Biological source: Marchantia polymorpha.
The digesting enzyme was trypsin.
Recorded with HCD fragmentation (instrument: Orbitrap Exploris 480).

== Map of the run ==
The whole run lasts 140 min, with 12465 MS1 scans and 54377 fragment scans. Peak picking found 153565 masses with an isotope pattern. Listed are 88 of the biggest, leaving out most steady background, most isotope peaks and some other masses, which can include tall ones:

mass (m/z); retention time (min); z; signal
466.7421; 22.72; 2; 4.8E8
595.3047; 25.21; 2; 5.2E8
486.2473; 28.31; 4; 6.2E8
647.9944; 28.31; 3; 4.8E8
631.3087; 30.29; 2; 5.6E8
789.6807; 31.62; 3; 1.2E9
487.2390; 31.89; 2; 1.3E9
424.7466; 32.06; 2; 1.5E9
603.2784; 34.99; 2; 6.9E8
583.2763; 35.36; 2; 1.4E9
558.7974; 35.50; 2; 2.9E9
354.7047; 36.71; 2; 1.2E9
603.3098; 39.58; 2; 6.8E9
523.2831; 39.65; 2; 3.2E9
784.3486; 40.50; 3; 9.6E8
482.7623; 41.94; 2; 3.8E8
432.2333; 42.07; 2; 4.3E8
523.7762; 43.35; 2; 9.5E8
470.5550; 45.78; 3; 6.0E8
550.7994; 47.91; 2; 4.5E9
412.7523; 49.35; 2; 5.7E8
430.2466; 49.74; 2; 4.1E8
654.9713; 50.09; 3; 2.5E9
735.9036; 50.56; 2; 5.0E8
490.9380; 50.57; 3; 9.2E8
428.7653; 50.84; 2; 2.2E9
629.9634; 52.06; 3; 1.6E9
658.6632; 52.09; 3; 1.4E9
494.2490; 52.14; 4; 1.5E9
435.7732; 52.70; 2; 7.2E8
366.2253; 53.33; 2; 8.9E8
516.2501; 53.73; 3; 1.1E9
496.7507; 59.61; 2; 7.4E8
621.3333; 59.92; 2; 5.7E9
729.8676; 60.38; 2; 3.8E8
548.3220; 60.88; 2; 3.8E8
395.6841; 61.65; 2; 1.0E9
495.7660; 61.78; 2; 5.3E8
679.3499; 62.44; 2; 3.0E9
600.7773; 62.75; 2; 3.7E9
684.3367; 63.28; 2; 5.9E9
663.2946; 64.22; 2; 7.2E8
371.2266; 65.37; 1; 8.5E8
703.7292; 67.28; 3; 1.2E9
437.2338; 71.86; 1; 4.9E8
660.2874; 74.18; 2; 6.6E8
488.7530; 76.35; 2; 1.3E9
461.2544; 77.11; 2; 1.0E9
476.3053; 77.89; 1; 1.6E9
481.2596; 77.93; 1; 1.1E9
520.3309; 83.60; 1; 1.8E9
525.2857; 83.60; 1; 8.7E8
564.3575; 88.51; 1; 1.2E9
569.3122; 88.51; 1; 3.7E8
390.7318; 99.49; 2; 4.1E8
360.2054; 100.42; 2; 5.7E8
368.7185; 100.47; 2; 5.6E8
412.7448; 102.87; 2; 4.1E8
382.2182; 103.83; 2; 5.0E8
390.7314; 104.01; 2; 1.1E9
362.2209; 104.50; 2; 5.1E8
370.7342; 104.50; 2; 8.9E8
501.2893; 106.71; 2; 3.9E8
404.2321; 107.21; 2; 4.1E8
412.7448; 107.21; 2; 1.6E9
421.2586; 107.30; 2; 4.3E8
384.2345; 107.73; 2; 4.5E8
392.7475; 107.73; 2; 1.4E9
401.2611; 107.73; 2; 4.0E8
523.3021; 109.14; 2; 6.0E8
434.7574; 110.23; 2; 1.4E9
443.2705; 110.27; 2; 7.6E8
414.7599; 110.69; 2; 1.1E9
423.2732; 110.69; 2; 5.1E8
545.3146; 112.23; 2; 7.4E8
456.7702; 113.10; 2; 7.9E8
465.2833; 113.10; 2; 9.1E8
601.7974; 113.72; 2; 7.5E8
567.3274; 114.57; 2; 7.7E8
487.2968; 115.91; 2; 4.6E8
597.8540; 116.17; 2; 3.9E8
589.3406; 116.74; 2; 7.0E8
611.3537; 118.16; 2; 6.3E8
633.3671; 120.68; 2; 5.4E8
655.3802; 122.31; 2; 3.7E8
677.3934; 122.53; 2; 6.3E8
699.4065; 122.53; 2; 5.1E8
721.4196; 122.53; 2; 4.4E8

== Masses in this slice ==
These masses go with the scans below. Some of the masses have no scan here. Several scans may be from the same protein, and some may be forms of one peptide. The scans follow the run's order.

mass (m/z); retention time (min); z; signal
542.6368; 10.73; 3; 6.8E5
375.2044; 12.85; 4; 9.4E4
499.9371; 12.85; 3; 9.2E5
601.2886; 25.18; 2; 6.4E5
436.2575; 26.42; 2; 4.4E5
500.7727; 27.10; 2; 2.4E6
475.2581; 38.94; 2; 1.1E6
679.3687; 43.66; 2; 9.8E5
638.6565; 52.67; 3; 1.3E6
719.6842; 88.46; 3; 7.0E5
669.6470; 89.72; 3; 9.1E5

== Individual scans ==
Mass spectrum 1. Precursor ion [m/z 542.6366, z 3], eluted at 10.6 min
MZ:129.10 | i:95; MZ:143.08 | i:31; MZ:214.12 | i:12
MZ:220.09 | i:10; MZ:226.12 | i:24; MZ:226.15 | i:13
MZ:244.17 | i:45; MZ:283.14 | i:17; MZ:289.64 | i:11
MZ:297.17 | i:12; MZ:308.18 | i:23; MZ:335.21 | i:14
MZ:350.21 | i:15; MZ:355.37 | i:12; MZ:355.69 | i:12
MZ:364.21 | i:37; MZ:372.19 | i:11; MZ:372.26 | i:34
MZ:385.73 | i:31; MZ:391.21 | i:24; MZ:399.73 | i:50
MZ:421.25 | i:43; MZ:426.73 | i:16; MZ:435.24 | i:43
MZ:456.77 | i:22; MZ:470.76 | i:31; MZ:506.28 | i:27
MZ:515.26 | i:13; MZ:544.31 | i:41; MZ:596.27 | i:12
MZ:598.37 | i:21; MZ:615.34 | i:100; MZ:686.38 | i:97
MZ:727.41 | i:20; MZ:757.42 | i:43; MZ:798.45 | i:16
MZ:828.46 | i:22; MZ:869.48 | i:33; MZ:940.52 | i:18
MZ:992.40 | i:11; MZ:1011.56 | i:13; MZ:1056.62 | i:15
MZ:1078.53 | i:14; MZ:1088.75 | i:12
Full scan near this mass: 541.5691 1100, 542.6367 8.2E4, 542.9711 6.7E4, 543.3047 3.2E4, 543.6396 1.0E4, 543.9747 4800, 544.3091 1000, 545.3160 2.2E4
What it could be:
- KK[+14.0157]QQAEAAAAAGDKPK - moderate
- K[+14.0157]KQQAEAAAAAGDKPK - very weak
From: Lysine--tRNA ligase (AXG93_1862s1350, A0A176W7Y4)
Fragment matches for the first candidate: 615.34 = y6 | 686.38 = y7 | 129.10 = y1-18 | 399.73 = b7^2 | 244.17 = y2 | 757.42 = y8 | 435.24 = b8^2 | 544.31 = y5 | 364.21 = b6^2 | 372.26 = y3 | 869.48 = b8 | 143.08 = internal AA | 470.76 = b9^2 | 506.28 = b10^2 | 391.21 = b7-17^2 | 308.18 = y6^2 | 828.46 = y9 | 598.37 = b5 | 727.41 = b6 | 940.52 = b9 | 798.45 = b7 | 426.73 = b8-17^2 | 226.15 = y2-18 | 1011.56 = b10 | 355.69 = b6-17^2 | 214.12 = internal AAA | 372.19 = internal AGDK

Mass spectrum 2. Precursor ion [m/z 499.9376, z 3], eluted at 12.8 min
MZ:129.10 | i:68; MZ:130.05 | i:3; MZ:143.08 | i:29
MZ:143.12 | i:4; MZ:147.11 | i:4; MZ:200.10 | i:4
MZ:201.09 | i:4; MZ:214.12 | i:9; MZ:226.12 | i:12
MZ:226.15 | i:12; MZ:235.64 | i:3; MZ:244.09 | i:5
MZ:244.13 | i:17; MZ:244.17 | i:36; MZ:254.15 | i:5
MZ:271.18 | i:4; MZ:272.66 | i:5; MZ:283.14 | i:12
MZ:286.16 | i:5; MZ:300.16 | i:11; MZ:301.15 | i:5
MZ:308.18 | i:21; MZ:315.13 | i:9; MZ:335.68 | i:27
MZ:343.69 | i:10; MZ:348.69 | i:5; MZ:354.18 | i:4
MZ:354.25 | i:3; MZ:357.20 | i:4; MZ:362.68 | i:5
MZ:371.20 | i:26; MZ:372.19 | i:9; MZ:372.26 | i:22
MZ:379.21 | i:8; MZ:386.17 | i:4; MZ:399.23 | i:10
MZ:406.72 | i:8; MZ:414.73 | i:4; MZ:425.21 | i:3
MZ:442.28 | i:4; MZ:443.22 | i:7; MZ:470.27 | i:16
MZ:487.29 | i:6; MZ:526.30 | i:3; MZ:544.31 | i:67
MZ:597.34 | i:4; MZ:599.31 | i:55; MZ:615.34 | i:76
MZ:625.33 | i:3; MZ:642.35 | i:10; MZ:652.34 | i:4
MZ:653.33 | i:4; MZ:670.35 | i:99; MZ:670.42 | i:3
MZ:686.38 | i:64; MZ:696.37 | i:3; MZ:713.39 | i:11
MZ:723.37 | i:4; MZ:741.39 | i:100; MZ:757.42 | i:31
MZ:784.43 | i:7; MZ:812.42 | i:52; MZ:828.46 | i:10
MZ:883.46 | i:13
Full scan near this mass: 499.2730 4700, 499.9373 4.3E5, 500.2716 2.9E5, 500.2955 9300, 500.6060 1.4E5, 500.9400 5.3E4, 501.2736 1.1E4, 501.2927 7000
What it could be:
- K[+14.0157]QQAEAAAAAGDKPK - strong
From: Lysine--tRNA ligase (AXG93_1862s1350, A0A176W7Y4)
Fragment matches: 741.39 = b7 | 670.35 = b6 | 615.34 = y6 | 129.10 = y1-18 | 544.31 = y5 | 686.38 = y7 | 599.31 = b5 | 812.42 = b8 | 244.17 = y2 | 757.42 = y8 | 143.08 = internal AA | 335.68 = b6^2 | 371.20 = b7^2 | 372.26 = y3 | 308.18 = y6^2 | 244.13 = internal DK | 470.27 = b4 | 883.46 = b9 | 226.15 = y2-18 | 300.16 = b5^2 | 713.39 = a7 | 399.23 = b3 | 642.35 = a6 | 343.69 = y7^2 | 828.46 = y9 | 214.12 = internal AAA | 372.19 = internal AGDK | 315.13 = internal AAGD | 406.72 = b8^2 | 379.21 = y8^2 | 784.43 = a8 | 487.29 = y4 | 254.15 = b2-17 | 272.66 = y5^2 | 301.15 = internal GDK | 244.09 = internal AGD | 362.68 = b7-17^2 | 200.10 = internal QA | 201.09 = internal AE | 414.73 = y9^2 | 271.18 = b2 | 442.28 = a4 | 652.34 = b6-18 | 597.34 = y6-18 | 723.37 = b7-18 | 653.33 = b6-17 | 147.11 = y1 | 526.30 = y5-18 | 354.25 = y3-18 | 235.64 = b4^2

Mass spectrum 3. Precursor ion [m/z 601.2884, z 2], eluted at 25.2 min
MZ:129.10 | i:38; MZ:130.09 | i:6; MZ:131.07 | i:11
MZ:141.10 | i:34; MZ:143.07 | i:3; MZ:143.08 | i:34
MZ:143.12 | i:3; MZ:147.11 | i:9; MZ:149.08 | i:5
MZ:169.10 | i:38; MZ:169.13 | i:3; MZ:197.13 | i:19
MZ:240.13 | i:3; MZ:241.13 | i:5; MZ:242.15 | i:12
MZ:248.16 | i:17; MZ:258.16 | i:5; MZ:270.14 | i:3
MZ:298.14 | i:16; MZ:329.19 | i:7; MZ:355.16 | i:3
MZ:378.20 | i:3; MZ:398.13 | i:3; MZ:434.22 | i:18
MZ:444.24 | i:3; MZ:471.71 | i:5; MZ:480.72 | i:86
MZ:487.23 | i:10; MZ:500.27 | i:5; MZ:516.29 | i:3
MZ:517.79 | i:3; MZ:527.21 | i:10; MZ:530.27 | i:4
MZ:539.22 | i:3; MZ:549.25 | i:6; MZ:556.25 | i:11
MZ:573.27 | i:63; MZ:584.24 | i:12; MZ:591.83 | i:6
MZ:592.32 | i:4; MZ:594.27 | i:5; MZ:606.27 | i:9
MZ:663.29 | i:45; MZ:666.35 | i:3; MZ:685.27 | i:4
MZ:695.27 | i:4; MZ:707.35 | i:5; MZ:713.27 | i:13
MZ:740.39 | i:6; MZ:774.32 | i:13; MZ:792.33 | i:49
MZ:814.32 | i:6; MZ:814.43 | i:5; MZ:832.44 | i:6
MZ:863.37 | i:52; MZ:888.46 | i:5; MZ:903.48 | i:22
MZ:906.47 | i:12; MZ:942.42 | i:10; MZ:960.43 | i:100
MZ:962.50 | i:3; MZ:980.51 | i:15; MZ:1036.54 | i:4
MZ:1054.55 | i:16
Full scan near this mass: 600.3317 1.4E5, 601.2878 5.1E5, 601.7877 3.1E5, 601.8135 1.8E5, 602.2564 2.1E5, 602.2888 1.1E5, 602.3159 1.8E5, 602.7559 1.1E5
What it could be:
- AAVPAEGGDGETK - very strong
From: Lysine--tRNA ligase (AXG93_1862s1350, A0A176W7Y4)
Fragment matches: 960.43 = y10 | 480.72 = y10^2 | 863.37 = y9 | 792.33 = y8 | 663.29 = y7 | 129.10 = y1-18 | 169.10 = internal PA | 143.08 = b2 | 141.10 = internal PA-28 | 197.13 = internal VP | 434.22 = y4 | 248.16 = y2 | 298.14 = internal PAE | 774.32 = y8-18 | 242.15 = b3 | 942.42 = y10-18 | 527.21 = internal PAEGGD | 147.11 = y1 | 606.27 = y6 | 549.25 = y5 | 130.09 = y1-17 | 471.71 = y10-18^2 | 169.13 = internal VP-28 | 355.16 = internal PAEG

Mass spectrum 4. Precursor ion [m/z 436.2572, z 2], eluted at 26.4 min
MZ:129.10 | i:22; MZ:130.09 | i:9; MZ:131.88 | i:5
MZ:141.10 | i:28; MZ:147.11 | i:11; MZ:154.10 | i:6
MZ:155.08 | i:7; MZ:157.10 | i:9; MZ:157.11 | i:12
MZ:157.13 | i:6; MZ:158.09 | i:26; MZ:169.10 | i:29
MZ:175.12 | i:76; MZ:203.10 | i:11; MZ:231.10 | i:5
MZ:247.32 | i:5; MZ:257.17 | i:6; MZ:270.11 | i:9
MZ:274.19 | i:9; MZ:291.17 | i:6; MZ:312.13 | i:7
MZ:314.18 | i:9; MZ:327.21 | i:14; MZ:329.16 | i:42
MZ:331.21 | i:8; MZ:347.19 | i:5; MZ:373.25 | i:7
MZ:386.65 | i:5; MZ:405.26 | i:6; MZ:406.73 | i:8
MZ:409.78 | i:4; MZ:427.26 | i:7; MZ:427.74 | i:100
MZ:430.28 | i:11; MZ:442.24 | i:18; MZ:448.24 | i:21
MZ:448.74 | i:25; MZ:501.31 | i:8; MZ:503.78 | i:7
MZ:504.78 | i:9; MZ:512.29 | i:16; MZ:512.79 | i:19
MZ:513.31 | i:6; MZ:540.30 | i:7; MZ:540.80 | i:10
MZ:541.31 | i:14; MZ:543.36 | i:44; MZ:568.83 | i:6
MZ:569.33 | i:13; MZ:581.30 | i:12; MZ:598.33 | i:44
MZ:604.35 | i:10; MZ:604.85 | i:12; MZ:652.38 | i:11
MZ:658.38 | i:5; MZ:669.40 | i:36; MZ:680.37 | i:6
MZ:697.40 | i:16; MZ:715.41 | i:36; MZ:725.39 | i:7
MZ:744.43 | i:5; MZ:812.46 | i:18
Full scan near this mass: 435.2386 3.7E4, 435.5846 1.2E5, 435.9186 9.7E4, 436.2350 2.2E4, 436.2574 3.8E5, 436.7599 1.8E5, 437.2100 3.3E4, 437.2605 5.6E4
What it could be:
- RGDIVGVR - very strong
From: Lysine--tRNA ligase (AXG93_1862s1350, A0A176W7Y4)
Fragment matches: 427.74 = precursor-17^2 | 175.12 = y1 | 598.33 = b6 | 543.36 = y5 | 329.16 = b3 | 669.40 = a7 | 715.41 = y7 | 158.09 = y1-17 | 129.10 = internal VG-28 | 442.24 = b4 | 697.40 = b7 | 541.31 = b5 | 581.30 = b6-17 | 157.11 = y1-18 | 430.28 = y4 | 314.18 = y3-17 | 157.10 = internal VG | 274.19 = y2 | 331.21 = y3 | 312.13 = b3-17 | 427.26 = precursor-18^2 | 680.37 = b7-17 | 513.31 = a5 | 658.38 = y6

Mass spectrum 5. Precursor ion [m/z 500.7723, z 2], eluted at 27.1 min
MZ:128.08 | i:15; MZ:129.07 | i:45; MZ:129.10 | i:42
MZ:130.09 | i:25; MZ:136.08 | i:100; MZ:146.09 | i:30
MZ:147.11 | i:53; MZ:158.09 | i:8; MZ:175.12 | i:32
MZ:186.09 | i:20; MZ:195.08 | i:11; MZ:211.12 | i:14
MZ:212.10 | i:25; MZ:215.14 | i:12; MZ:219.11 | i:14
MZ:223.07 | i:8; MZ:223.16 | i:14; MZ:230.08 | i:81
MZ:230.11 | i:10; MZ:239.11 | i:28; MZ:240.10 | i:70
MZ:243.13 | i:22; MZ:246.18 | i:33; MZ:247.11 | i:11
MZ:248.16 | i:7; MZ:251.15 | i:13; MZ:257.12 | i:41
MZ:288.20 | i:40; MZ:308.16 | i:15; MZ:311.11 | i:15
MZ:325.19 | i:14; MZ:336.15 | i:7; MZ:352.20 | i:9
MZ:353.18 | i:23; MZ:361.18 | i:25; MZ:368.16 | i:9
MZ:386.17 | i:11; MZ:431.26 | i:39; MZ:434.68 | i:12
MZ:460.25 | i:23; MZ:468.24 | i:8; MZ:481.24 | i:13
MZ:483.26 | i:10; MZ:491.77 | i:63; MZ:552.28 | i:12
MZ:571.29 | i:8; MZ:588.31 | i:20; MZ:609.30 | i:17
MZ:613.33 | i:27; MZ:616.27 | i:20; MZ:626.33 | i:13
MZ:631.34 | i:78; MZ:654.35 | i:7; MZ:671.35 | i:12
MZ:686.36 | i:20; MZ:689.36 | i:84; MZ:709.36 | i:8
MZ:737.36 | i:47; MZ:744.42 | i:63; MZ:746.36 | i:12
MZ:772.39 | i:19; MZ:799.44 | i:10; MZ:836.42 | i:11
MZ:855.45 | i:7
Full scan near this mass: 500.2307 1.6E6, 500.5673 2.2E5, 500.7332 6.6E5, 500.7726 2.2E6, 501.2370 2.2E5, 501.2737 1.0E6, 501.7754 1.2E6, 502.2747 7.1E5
What it could be:
- QQLEAGQVK - very strong
From: Kinesin motor domain-containing protein (AXG93_3789s1140, A0A176WFF7)
Fragment matches: 631.34 = y6 | 240.10 = b2-17 | 491.77 = precursor-18^2 | 744.42 = y7 | 147.11 = y1 | 737.36 = b7-18 | 129.07 = internal AG | 129.10 = y1-18 | 257.12 = b2 | 431.26 = y4 | 246.18 = y2 | 239.11 = b2-18 | 613.33 = y6-18 | 130.09 = y1-17 | 353.18 = b3-17 | 243.13 = internal LE | 186.09 = internal GQ | 609.30 = b6-18 | 481.24 = b4-18 | 552.28 = b5-18 | 215.14 = internal LE-28 | 386.17 = internal EAGQ | 352.20 = b3-18 | 158.09 = internal GQ-28 | 855.45 = y8-17

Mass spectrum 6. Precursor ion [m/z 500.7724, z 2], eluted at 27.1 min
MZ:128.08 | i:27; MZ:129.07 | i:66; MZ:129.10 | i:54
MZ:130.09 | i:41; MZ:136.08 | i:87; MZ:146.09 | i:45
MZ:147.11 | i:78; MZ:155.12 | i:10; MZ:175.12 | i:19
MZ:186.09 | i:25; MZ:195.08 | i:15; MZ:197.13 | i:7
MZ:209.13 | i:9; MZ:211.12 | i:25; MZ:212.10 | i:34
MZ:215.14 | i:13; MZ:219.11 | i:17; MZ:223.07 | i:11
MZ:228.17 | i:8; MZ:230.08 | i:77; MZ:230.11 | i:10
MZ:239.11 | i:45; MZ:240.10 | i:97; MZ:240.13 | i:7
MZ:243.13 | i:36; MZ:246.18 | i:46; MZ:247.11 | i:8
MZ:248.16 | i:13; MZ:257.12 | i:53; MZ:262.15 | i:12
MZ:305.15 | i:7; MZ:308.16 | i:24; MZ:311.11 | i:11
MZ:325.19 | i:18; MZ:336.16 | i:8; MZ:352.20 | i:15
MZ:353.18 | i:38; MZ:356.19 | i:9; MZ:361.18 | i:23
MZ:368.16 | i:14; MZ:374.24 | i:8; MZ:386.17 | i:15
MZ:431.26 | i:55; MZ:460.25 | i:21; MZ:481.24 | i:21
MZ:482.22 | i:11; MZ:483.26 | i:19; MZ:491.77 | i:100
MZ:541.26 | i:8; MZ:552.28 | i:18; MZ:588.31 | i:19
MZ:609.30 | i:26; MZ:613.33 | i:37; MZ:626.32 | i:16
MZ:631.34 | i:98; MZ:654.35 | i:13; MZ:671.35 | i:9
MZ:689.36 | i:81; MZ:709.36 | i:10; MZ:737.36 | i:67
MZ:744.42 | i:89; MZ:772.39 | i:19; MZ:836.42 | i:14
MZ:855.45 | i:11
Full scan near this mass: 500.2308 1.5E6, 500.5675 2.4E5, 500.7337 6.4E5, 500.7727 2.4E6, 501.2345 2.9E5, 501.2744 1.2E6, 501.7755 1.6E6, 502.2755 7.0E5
Same precursor as scan 5 and at about the same time. Recurring here: scan 5's b2, y1, y2, y4, y6 and y7.
What it could be:
- QQLEAGQVK - very strong
From: Kinesin motor domain-containing protein (AXG93_3789s1140, A0A176WFF7)
Fragment matches: 491.77 = precursor-18^2 | 631.34 = y6 | 240.10 = b2-17 | 744.42 = y7 | 147.11 = y1 | 737.36 = b7-18 | 129.07 = internal AG | 431.26 = y4 | 129.10 = y1-18 | 257.12 = b2 | 246.18 = y2 | 239.11 = b2-18 | 130.09 = y1-17 | 353.18 = b3-17 | 613.33 = y6-18 | 243.13 = internal LE | 609.30 = b6-18 | 186.09 = internal GQ | 481.24 = b4-18 | 552.28 = b5-18 | 386.17 = internal EAGQ | 352.20 = b3-18 | 836.42 = b8-18 | 215.14 = internal LE-28 | 855.45 = y8-17 | 482.22 = b4-17 | 356.19 = internal AGQV | 228.17 = y2-18 | 374.24 = y3
Further peaks fit a co-eluting peptide: YM[+15.9949]TQVGER, 2+, precursor 500.23. Ions: 175.12 = y1 | 311.11 = b2 | 361.18 = y3 | 460.25 = y4 | 588.31 = y5 | 689.36 = y6

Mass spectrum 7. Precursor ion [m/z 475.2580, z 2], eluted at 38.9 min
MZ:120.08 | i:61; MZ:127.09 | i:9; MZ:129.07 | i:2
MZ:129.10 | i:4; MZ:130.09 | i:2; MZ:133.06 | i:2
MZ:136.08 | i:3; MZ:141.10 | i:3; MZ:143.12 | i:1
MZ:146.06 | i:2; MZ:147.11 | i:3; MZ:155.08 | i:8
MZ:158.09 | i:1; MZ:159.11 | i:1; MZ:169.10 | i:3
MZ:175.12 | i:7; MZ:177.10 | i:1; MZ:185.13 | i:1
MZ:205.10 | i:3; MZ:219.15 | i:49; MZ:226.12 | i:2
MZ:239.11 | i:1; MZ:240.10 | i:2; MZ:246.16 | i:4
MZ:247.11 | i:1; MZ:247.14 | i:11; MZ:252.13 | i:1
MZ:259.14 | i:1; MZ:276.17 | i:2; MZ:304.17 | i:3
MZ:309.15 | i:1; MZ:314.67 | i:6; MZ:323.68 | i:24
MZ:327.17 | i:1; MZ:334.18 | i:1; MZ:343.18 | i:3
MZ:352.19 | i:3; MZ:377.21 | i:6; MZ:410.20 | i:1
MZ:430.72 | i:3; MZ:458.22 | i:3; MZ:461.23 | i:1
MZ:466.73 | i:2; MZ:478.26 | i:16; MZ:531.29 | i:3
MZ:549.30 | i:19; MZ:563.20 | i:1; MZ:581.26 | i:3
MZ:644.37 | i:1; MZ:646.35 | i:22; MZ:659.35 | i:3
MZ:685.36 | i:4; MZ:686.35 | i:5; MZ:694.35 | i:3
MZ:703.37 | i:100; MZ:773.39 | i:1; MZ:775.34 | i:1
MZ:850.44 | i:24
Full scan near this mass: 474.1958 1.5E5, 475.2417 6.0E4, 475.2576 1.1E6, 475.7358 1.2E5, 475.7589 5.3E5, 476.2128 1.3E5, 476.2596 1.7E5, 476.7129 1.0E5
What it could be:
- VFGPATTTR - very strong
From: Kinesin motor domain-containing protein (AXG93_3789s1140, A0A176WFF7)
Fragment matches: 703.37 = y7 | 120.08 = immonium F | 219.15 = a2 | 850.44 = y8 | 323.68 = y6^2 | 646.35 = y6 | 549.30 = y5 | 478.26 = y4 | 247.14 = b2 | 127.09 = internal GP-28 | 155.08 = internal GP | 175.12 = y1 | 377.21 = y3 | 314.67 = y6-18^2 | 686.35 = y7-17 | 685.36 = y7-18 | 304.17 = b3 | 141.10 = internal PA-28 | 169.10 = internal PA | 343.18 = y7-18^2 | 352.19 = y7^2 | 205.10 = internal FG | 531.29 = y5-18 | 226.12 = internal GPA | 276.17 = y2 | 327.17 = internal GPAT | 158.09 = y1-17 | 259.14 = y2-17 | 177.10 = internal FG-28 | 461.23 = y4-17

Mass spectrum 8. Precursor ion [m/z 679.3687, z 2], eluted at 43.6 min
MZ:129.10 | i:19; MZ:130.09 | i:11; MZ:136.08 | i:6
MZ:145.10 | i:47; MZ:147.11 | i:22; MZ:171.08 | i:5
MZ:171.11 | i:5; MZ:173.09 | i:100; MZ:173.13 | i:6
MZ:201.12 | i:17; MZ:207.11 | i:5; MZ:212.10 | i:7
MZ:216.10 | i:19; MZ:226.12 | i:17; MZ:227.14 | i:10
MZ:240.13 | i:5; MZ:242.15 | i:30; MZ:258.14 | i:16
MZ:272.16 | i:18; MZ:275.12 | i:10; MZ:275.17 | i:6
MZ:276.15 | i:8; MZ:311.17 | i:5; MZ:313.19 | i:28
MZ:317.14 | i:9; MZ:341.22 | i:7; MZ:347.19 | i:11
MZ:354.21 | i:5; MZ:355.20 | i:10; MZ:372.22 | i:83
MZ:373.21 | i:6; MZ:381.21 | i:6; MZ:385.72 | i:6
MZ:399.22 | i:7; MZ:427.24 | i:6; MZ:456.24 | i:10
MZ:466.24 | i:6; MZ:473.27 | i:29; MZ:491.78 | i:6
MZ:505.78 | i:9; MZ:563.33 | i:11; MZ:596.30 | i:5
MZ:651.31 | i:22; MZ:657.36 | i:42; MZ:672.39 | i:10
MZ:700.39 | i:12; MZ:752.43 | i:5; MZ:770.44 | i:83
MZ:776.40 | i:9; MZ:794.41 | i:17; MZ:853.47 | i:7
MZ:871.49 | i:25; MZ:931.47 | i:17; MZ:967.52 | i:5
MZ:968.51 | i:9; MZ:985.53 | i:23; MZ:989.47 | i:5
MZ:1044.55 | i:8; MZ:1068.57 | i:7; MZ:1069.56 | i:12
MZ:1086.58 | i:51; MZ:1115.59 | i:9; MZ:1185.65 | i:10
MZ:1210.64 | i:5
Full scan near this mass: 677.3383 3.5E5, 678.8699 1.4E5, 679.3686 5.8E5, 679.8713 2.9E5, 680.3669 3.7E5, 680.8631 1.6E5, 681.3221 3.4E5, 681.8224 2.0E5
What it could be:
- TAVTNTPSITPQK - very strong
From: Kinesin motor domain-containing protein (AXG93_3789s1140, A0A176WFF7)
Fragment matches: 173.09 = b2 | 372.22 = y3 | 770.44 = y7 | 1086.58 = y10 | 145.10 = a2 | 473.27 = y4 | 871.49 = y8 | 985.53 = y9 | 147.11 = y1 | 129.10 = y1-18 | 216.10 = internal TN | 272.16 = b3 | 201.12 = internal VT | 226.12 = internal PQ | 258.14 = y2-17 | 1069.56 = y10-17 | 130.09 = y1-17 | 456.24 = y4-17 | 355.20 = b4-18 | 1185.65 = y11 | 317.14 = internal TNT | 968.51 = b10-18 | 1068.57 = y10-18 | 399.22 = internal TPSI | 853.47 = y8-18 | 427.24 = y8-18^2 | 385.72 = y7^2 | 173.13 = internal VT-28 | 275.17 = y2 | 373.21 = b4 | 171.11 = internal AV | 354.21 = y3-18 | 967.52 = y9-18 | 752.43 = y7-18

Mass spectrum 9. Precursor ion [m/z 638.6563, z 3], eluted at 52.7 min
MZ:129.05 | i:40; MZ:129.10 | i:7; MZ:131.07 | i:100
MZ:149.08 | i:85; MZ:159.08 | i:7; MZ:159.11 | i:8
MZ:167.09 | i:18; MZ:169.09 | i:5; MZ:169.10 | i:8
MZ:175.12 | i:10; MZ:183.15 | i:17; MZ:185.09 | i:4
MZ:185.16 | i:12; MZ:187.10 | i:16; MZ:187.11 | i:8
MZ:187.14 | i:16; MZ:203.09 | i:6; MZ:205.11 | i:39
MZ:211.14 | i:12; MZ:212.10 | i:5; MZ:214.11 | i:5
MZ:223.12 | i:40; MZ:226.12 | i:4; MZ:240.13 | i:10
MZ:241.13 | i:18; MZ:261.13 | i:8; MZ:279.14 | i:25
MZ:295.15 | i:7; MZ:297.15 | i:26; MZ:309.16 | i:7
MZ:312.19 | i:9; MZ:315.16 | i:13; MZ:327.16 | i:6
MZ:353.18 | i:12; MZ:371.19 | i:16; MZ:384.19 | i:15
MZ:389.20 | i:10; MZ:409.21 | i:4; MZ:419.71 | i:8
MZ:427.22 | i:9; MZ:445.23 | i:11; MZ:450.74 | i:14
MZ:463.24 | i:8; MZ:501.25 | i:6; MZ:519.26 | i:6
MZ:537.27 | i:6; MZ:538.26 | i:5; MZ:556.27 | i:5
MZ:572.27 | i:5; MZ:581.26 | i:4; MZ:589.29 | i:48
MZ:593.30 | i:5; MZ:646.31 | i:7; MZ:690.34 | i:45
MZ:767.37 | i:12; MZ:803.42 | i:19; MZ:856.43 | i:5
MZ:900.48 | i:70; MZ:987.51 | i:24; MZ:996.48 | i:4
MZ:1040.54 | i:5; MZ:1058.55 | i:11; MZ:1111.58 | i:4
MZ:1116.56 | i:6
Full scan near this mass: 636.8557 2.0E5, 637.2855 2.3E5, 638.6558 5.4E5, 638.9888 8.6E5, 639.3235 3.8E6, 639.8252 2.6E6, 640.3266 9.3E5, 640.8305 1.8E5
What it could be:
- VSANSPAASAASPITPTSER - strong
From: Kinesin motor domain-containing protein (AXG93_3789s1140, A0A176WFF7)
Fragment matches: 900.48 = y8 | 589.29 = y5 | 690.34 = y6 | 987.51 = y9 | 803.42 = y7 | 187.10 = y3-18^2 | 450.74 = y8^2 | 767.37 = b9-18 | 1058.55 = y10 | 175.12 = y1 | 240.13 = b3-18 | 312.19 = internal PIT | 159.11 = a2 | 187.11 = b2 | 169.10 = b2-18 | 295.15 = y5^2 | 327.16 = internal SPAA | 572.27 = y5-17 | 556.27 = b6 | 538.26 = b6-18 | 1040.54 = y10-18 | 996.48 = b12-18 | 1111.58 = y11-18

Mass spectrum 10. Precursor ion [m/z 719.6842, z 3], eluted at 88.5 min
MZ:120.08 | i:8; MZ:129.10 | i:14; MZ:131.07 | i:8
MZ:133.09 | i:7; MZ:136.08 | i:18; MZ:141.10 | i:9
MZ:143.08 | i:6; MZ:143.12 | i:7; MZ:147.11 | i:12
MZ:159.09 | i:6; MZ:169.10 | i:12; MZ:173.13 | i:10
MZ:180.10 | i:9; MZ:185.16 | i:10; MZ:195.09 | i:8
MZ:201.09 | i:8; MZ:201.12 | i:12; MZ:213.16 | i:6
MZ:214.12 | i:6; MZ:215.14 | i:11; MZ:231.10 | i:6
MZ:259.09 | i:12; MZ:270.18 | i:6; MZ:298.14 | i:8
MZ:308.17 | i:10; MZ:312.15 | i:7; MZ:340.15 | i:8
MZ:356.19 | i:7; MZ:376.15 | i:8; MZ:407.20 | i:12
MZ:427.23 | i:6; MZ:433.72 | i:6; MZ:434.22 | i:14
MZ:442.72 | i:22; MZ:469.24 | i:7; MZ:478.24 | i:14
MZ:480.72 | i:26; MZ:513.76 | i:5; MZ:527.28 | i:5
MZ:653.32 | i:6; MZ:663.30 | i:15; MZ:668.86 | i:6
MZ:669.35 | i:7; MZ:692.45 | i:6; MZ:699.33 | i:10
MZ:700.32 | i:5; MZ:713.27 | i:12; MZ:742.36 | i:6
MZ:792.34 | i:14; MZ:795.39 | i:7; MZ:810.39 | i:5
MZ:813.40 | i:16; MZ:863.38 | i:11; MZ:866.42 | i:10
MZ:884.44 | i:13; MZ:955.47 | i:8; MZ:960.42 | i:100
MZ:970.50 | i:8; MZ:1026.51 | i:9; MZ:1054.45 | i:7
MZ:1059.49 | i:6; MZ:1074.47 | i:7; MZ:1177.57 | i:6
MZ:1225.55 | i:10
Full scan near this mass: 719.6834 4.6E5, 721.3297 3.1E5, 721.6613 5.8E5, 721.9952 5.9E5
What it could be:
- EEVAEIAAAAAAVPAEGGDGETK picked at isotope +1 - very strong
From: Lysine--tRNA ligase (AXG93_1862s1350, A0A176W7Y4)
Fragment matches: 960.42 = y10 | 480.72 = y10^2 | 813.40 = b8 | 663.30 = y7 | 129.10 = y1-18 | 792.34 = y8 | 434.22 = y4 | 884.44 = b9 | 147.11 = y1 | 259.09 = b2 | 169.10 = internal PA | 863.38 = y9 | 866.42 = b9-18 | 699.33 = y16-17^2 | 141.10 = internal PA-28 | 1026.51 = b11 | 180.10 = y3-18^2 | 955.47 = b10 | 298.14 = internal PAE | 201.09 = internal AE | 340.15 = b3-18 | 795.39 = b8-18 | 231.10 = a2 | 742.36 = b7 | 653.32 = b6-18 | 1059.49 = y11 | 143.08 = internal AA | 214.12 = internal AAA

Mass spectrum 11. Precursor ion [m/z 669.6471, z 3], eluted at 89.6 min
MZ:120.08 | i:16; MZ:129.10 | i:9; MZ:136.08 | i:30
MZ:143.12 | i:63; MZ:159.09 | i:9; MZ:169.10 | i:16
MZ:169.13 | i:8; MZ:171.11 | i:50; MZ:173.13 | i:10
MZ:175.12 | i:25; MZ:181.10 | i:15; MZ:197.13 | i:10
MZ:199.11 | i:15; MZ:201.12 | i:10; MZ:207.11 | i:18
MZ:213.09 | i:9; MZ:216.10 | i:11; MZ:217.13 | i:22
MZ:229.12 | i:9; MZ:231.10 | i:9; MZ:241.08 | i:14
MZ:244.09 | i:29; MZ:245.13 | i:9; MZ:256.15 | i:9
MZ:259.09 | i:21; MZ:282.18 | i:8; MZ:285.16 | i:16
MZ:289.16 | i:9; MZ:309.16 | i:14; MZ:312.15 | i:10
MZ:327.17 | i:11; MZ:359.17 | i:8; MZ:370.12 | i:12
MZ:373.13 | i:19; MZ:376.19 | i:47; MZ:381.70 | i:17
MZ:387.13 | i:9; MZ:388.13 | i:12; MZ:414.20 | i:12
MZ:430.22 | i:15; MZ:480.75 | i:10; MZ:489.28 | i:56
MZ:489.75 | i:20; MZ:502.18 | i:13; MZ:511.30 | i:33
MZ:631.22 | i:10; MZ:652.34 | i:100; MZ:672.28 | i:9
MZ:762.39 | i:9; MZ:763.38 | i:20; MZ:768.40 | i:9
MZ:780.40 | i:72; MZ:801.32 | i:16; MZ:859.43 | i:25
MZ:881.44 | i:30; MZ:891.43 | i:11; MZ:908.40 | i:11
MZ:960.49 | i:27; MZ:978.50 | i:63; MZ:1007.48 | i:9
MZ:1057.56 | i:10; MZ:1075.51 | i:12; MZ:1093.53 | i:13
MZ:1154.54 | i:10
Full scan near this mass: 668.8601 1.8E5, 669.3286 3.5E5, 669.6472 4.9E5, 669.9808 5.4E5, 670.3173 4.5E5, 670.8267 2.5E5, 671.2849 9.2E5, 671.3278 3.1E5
What it could be:
- AVNEEEELDPTQYLSNR - very strong
From: Lysine--tRNA ligase (AXG93_1862s1350, A0A176W7Y4)
Fragment matches: 652.34 = y5 | 780.40 = y6 | 978.50 = y8 | 143.12 = a2 | 489.28 = y4 | 171.11 = b2 | 376.19 = y3 | 881.44 = y7 | 136.08 = immonium Y | 244.09 = internal NE | 960.49 = y8-18 | 175.12 = y1 | 259.09 = internal EE | 763.38 = y6-17 | 489.75 = y8^2 | 373.13 = internal NEE | 381.70 = y6-18^2 | 285.16 = b3 | 801.32 = b7 | 181.10 = internal PT-18 | 199.11 = internal PT | 309.16 = internal PTQ-18 | 241.08 = internal EE-18 | 502.18 = internal NEEE | 1093.53 = y9 | 1075.51 = y9-18 | 414.20 = b4 | 388.13 = internal EEE | 370.12 = internal EEE-18 | 216.10 = internal NE-28 | 327.17 = internal PTQ | 173.13 = internal LS-28 | 480.75 = y8-18^2 | 201.12 = internal LS | 213.09 = internal DP | 231.10 = internal EE-28 | 229.12 = internal LD | 672.28 = b6 | 762.39 = y6-18 | 289.16 = y2 | 359.17 = y3-17

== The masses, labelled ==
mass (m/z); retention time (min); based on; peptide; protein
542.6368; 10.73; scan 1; KK[+14.0157]QQAEAAAAAGDKPK (site uncertain); Lysine--tRNA ligase (A0A176W7Y4)
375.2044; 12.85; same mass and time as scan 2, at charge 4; K[+14.0157]QQAEAAAAAGDKPK; Lysine--tRNA ligase (A0A176W7Y4)
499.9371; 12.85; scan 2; K[+14.0157]QQAEAAAAAGDKPK; Lysine--tRNA ligase (A0A176W7Y4)
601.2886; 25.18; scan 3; AAVPAEGGDGETK; Lysine--tRNA ligase (A0A176W7Y4)
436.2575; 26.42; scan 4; RGDIVGVR; Lysine--tRNA ligase (A0A176W7Y4)
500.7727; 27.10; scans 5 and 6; QQLEAGQVK; Kinesin motor domain-containing protein (A0A176WFF7)
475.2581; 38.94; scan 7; VFGPATTTR; Kinesin motor domain-containing protein (A0A176WFF7)
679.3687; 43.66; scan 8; TAVTNTPSITPQK; Kinesin motor domain-containing protein (A0A176WFF7)
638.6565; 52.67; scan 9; VSANSPAASAASPITPTSER; Kinesin motor domain-containing protein (A0A176WFF7)
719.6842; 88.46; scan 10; EEVAEIAAAAAAVPAEGGDGETK picked at isotope +1; Lysine--tRNA ligase (A0A176W7Y4)
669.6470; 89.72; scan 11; AVNEEEELDPTQYLSNR; Lysine--tRNA ligase (A0A176W7Y4)

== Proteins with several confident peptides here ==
- Scans 1, 2, 3, 4, 10 and 11: 6 peptides of Lysine--tRNA ligase (AXG93_1862s1350, A0A176W7Y4). These scans cover residues 9-31, 53-68, 72-88 and 188-195 of its 626 residues.
- Scans 5, 6, 7, 8 and 9: 4 peptides of Kinesin motor domain-containing protein (AXG93_3789s1140, A0A176WFF7). These scans cover residues 121-133, 136-155, 211-219 and 503-511 of its 1335 residues.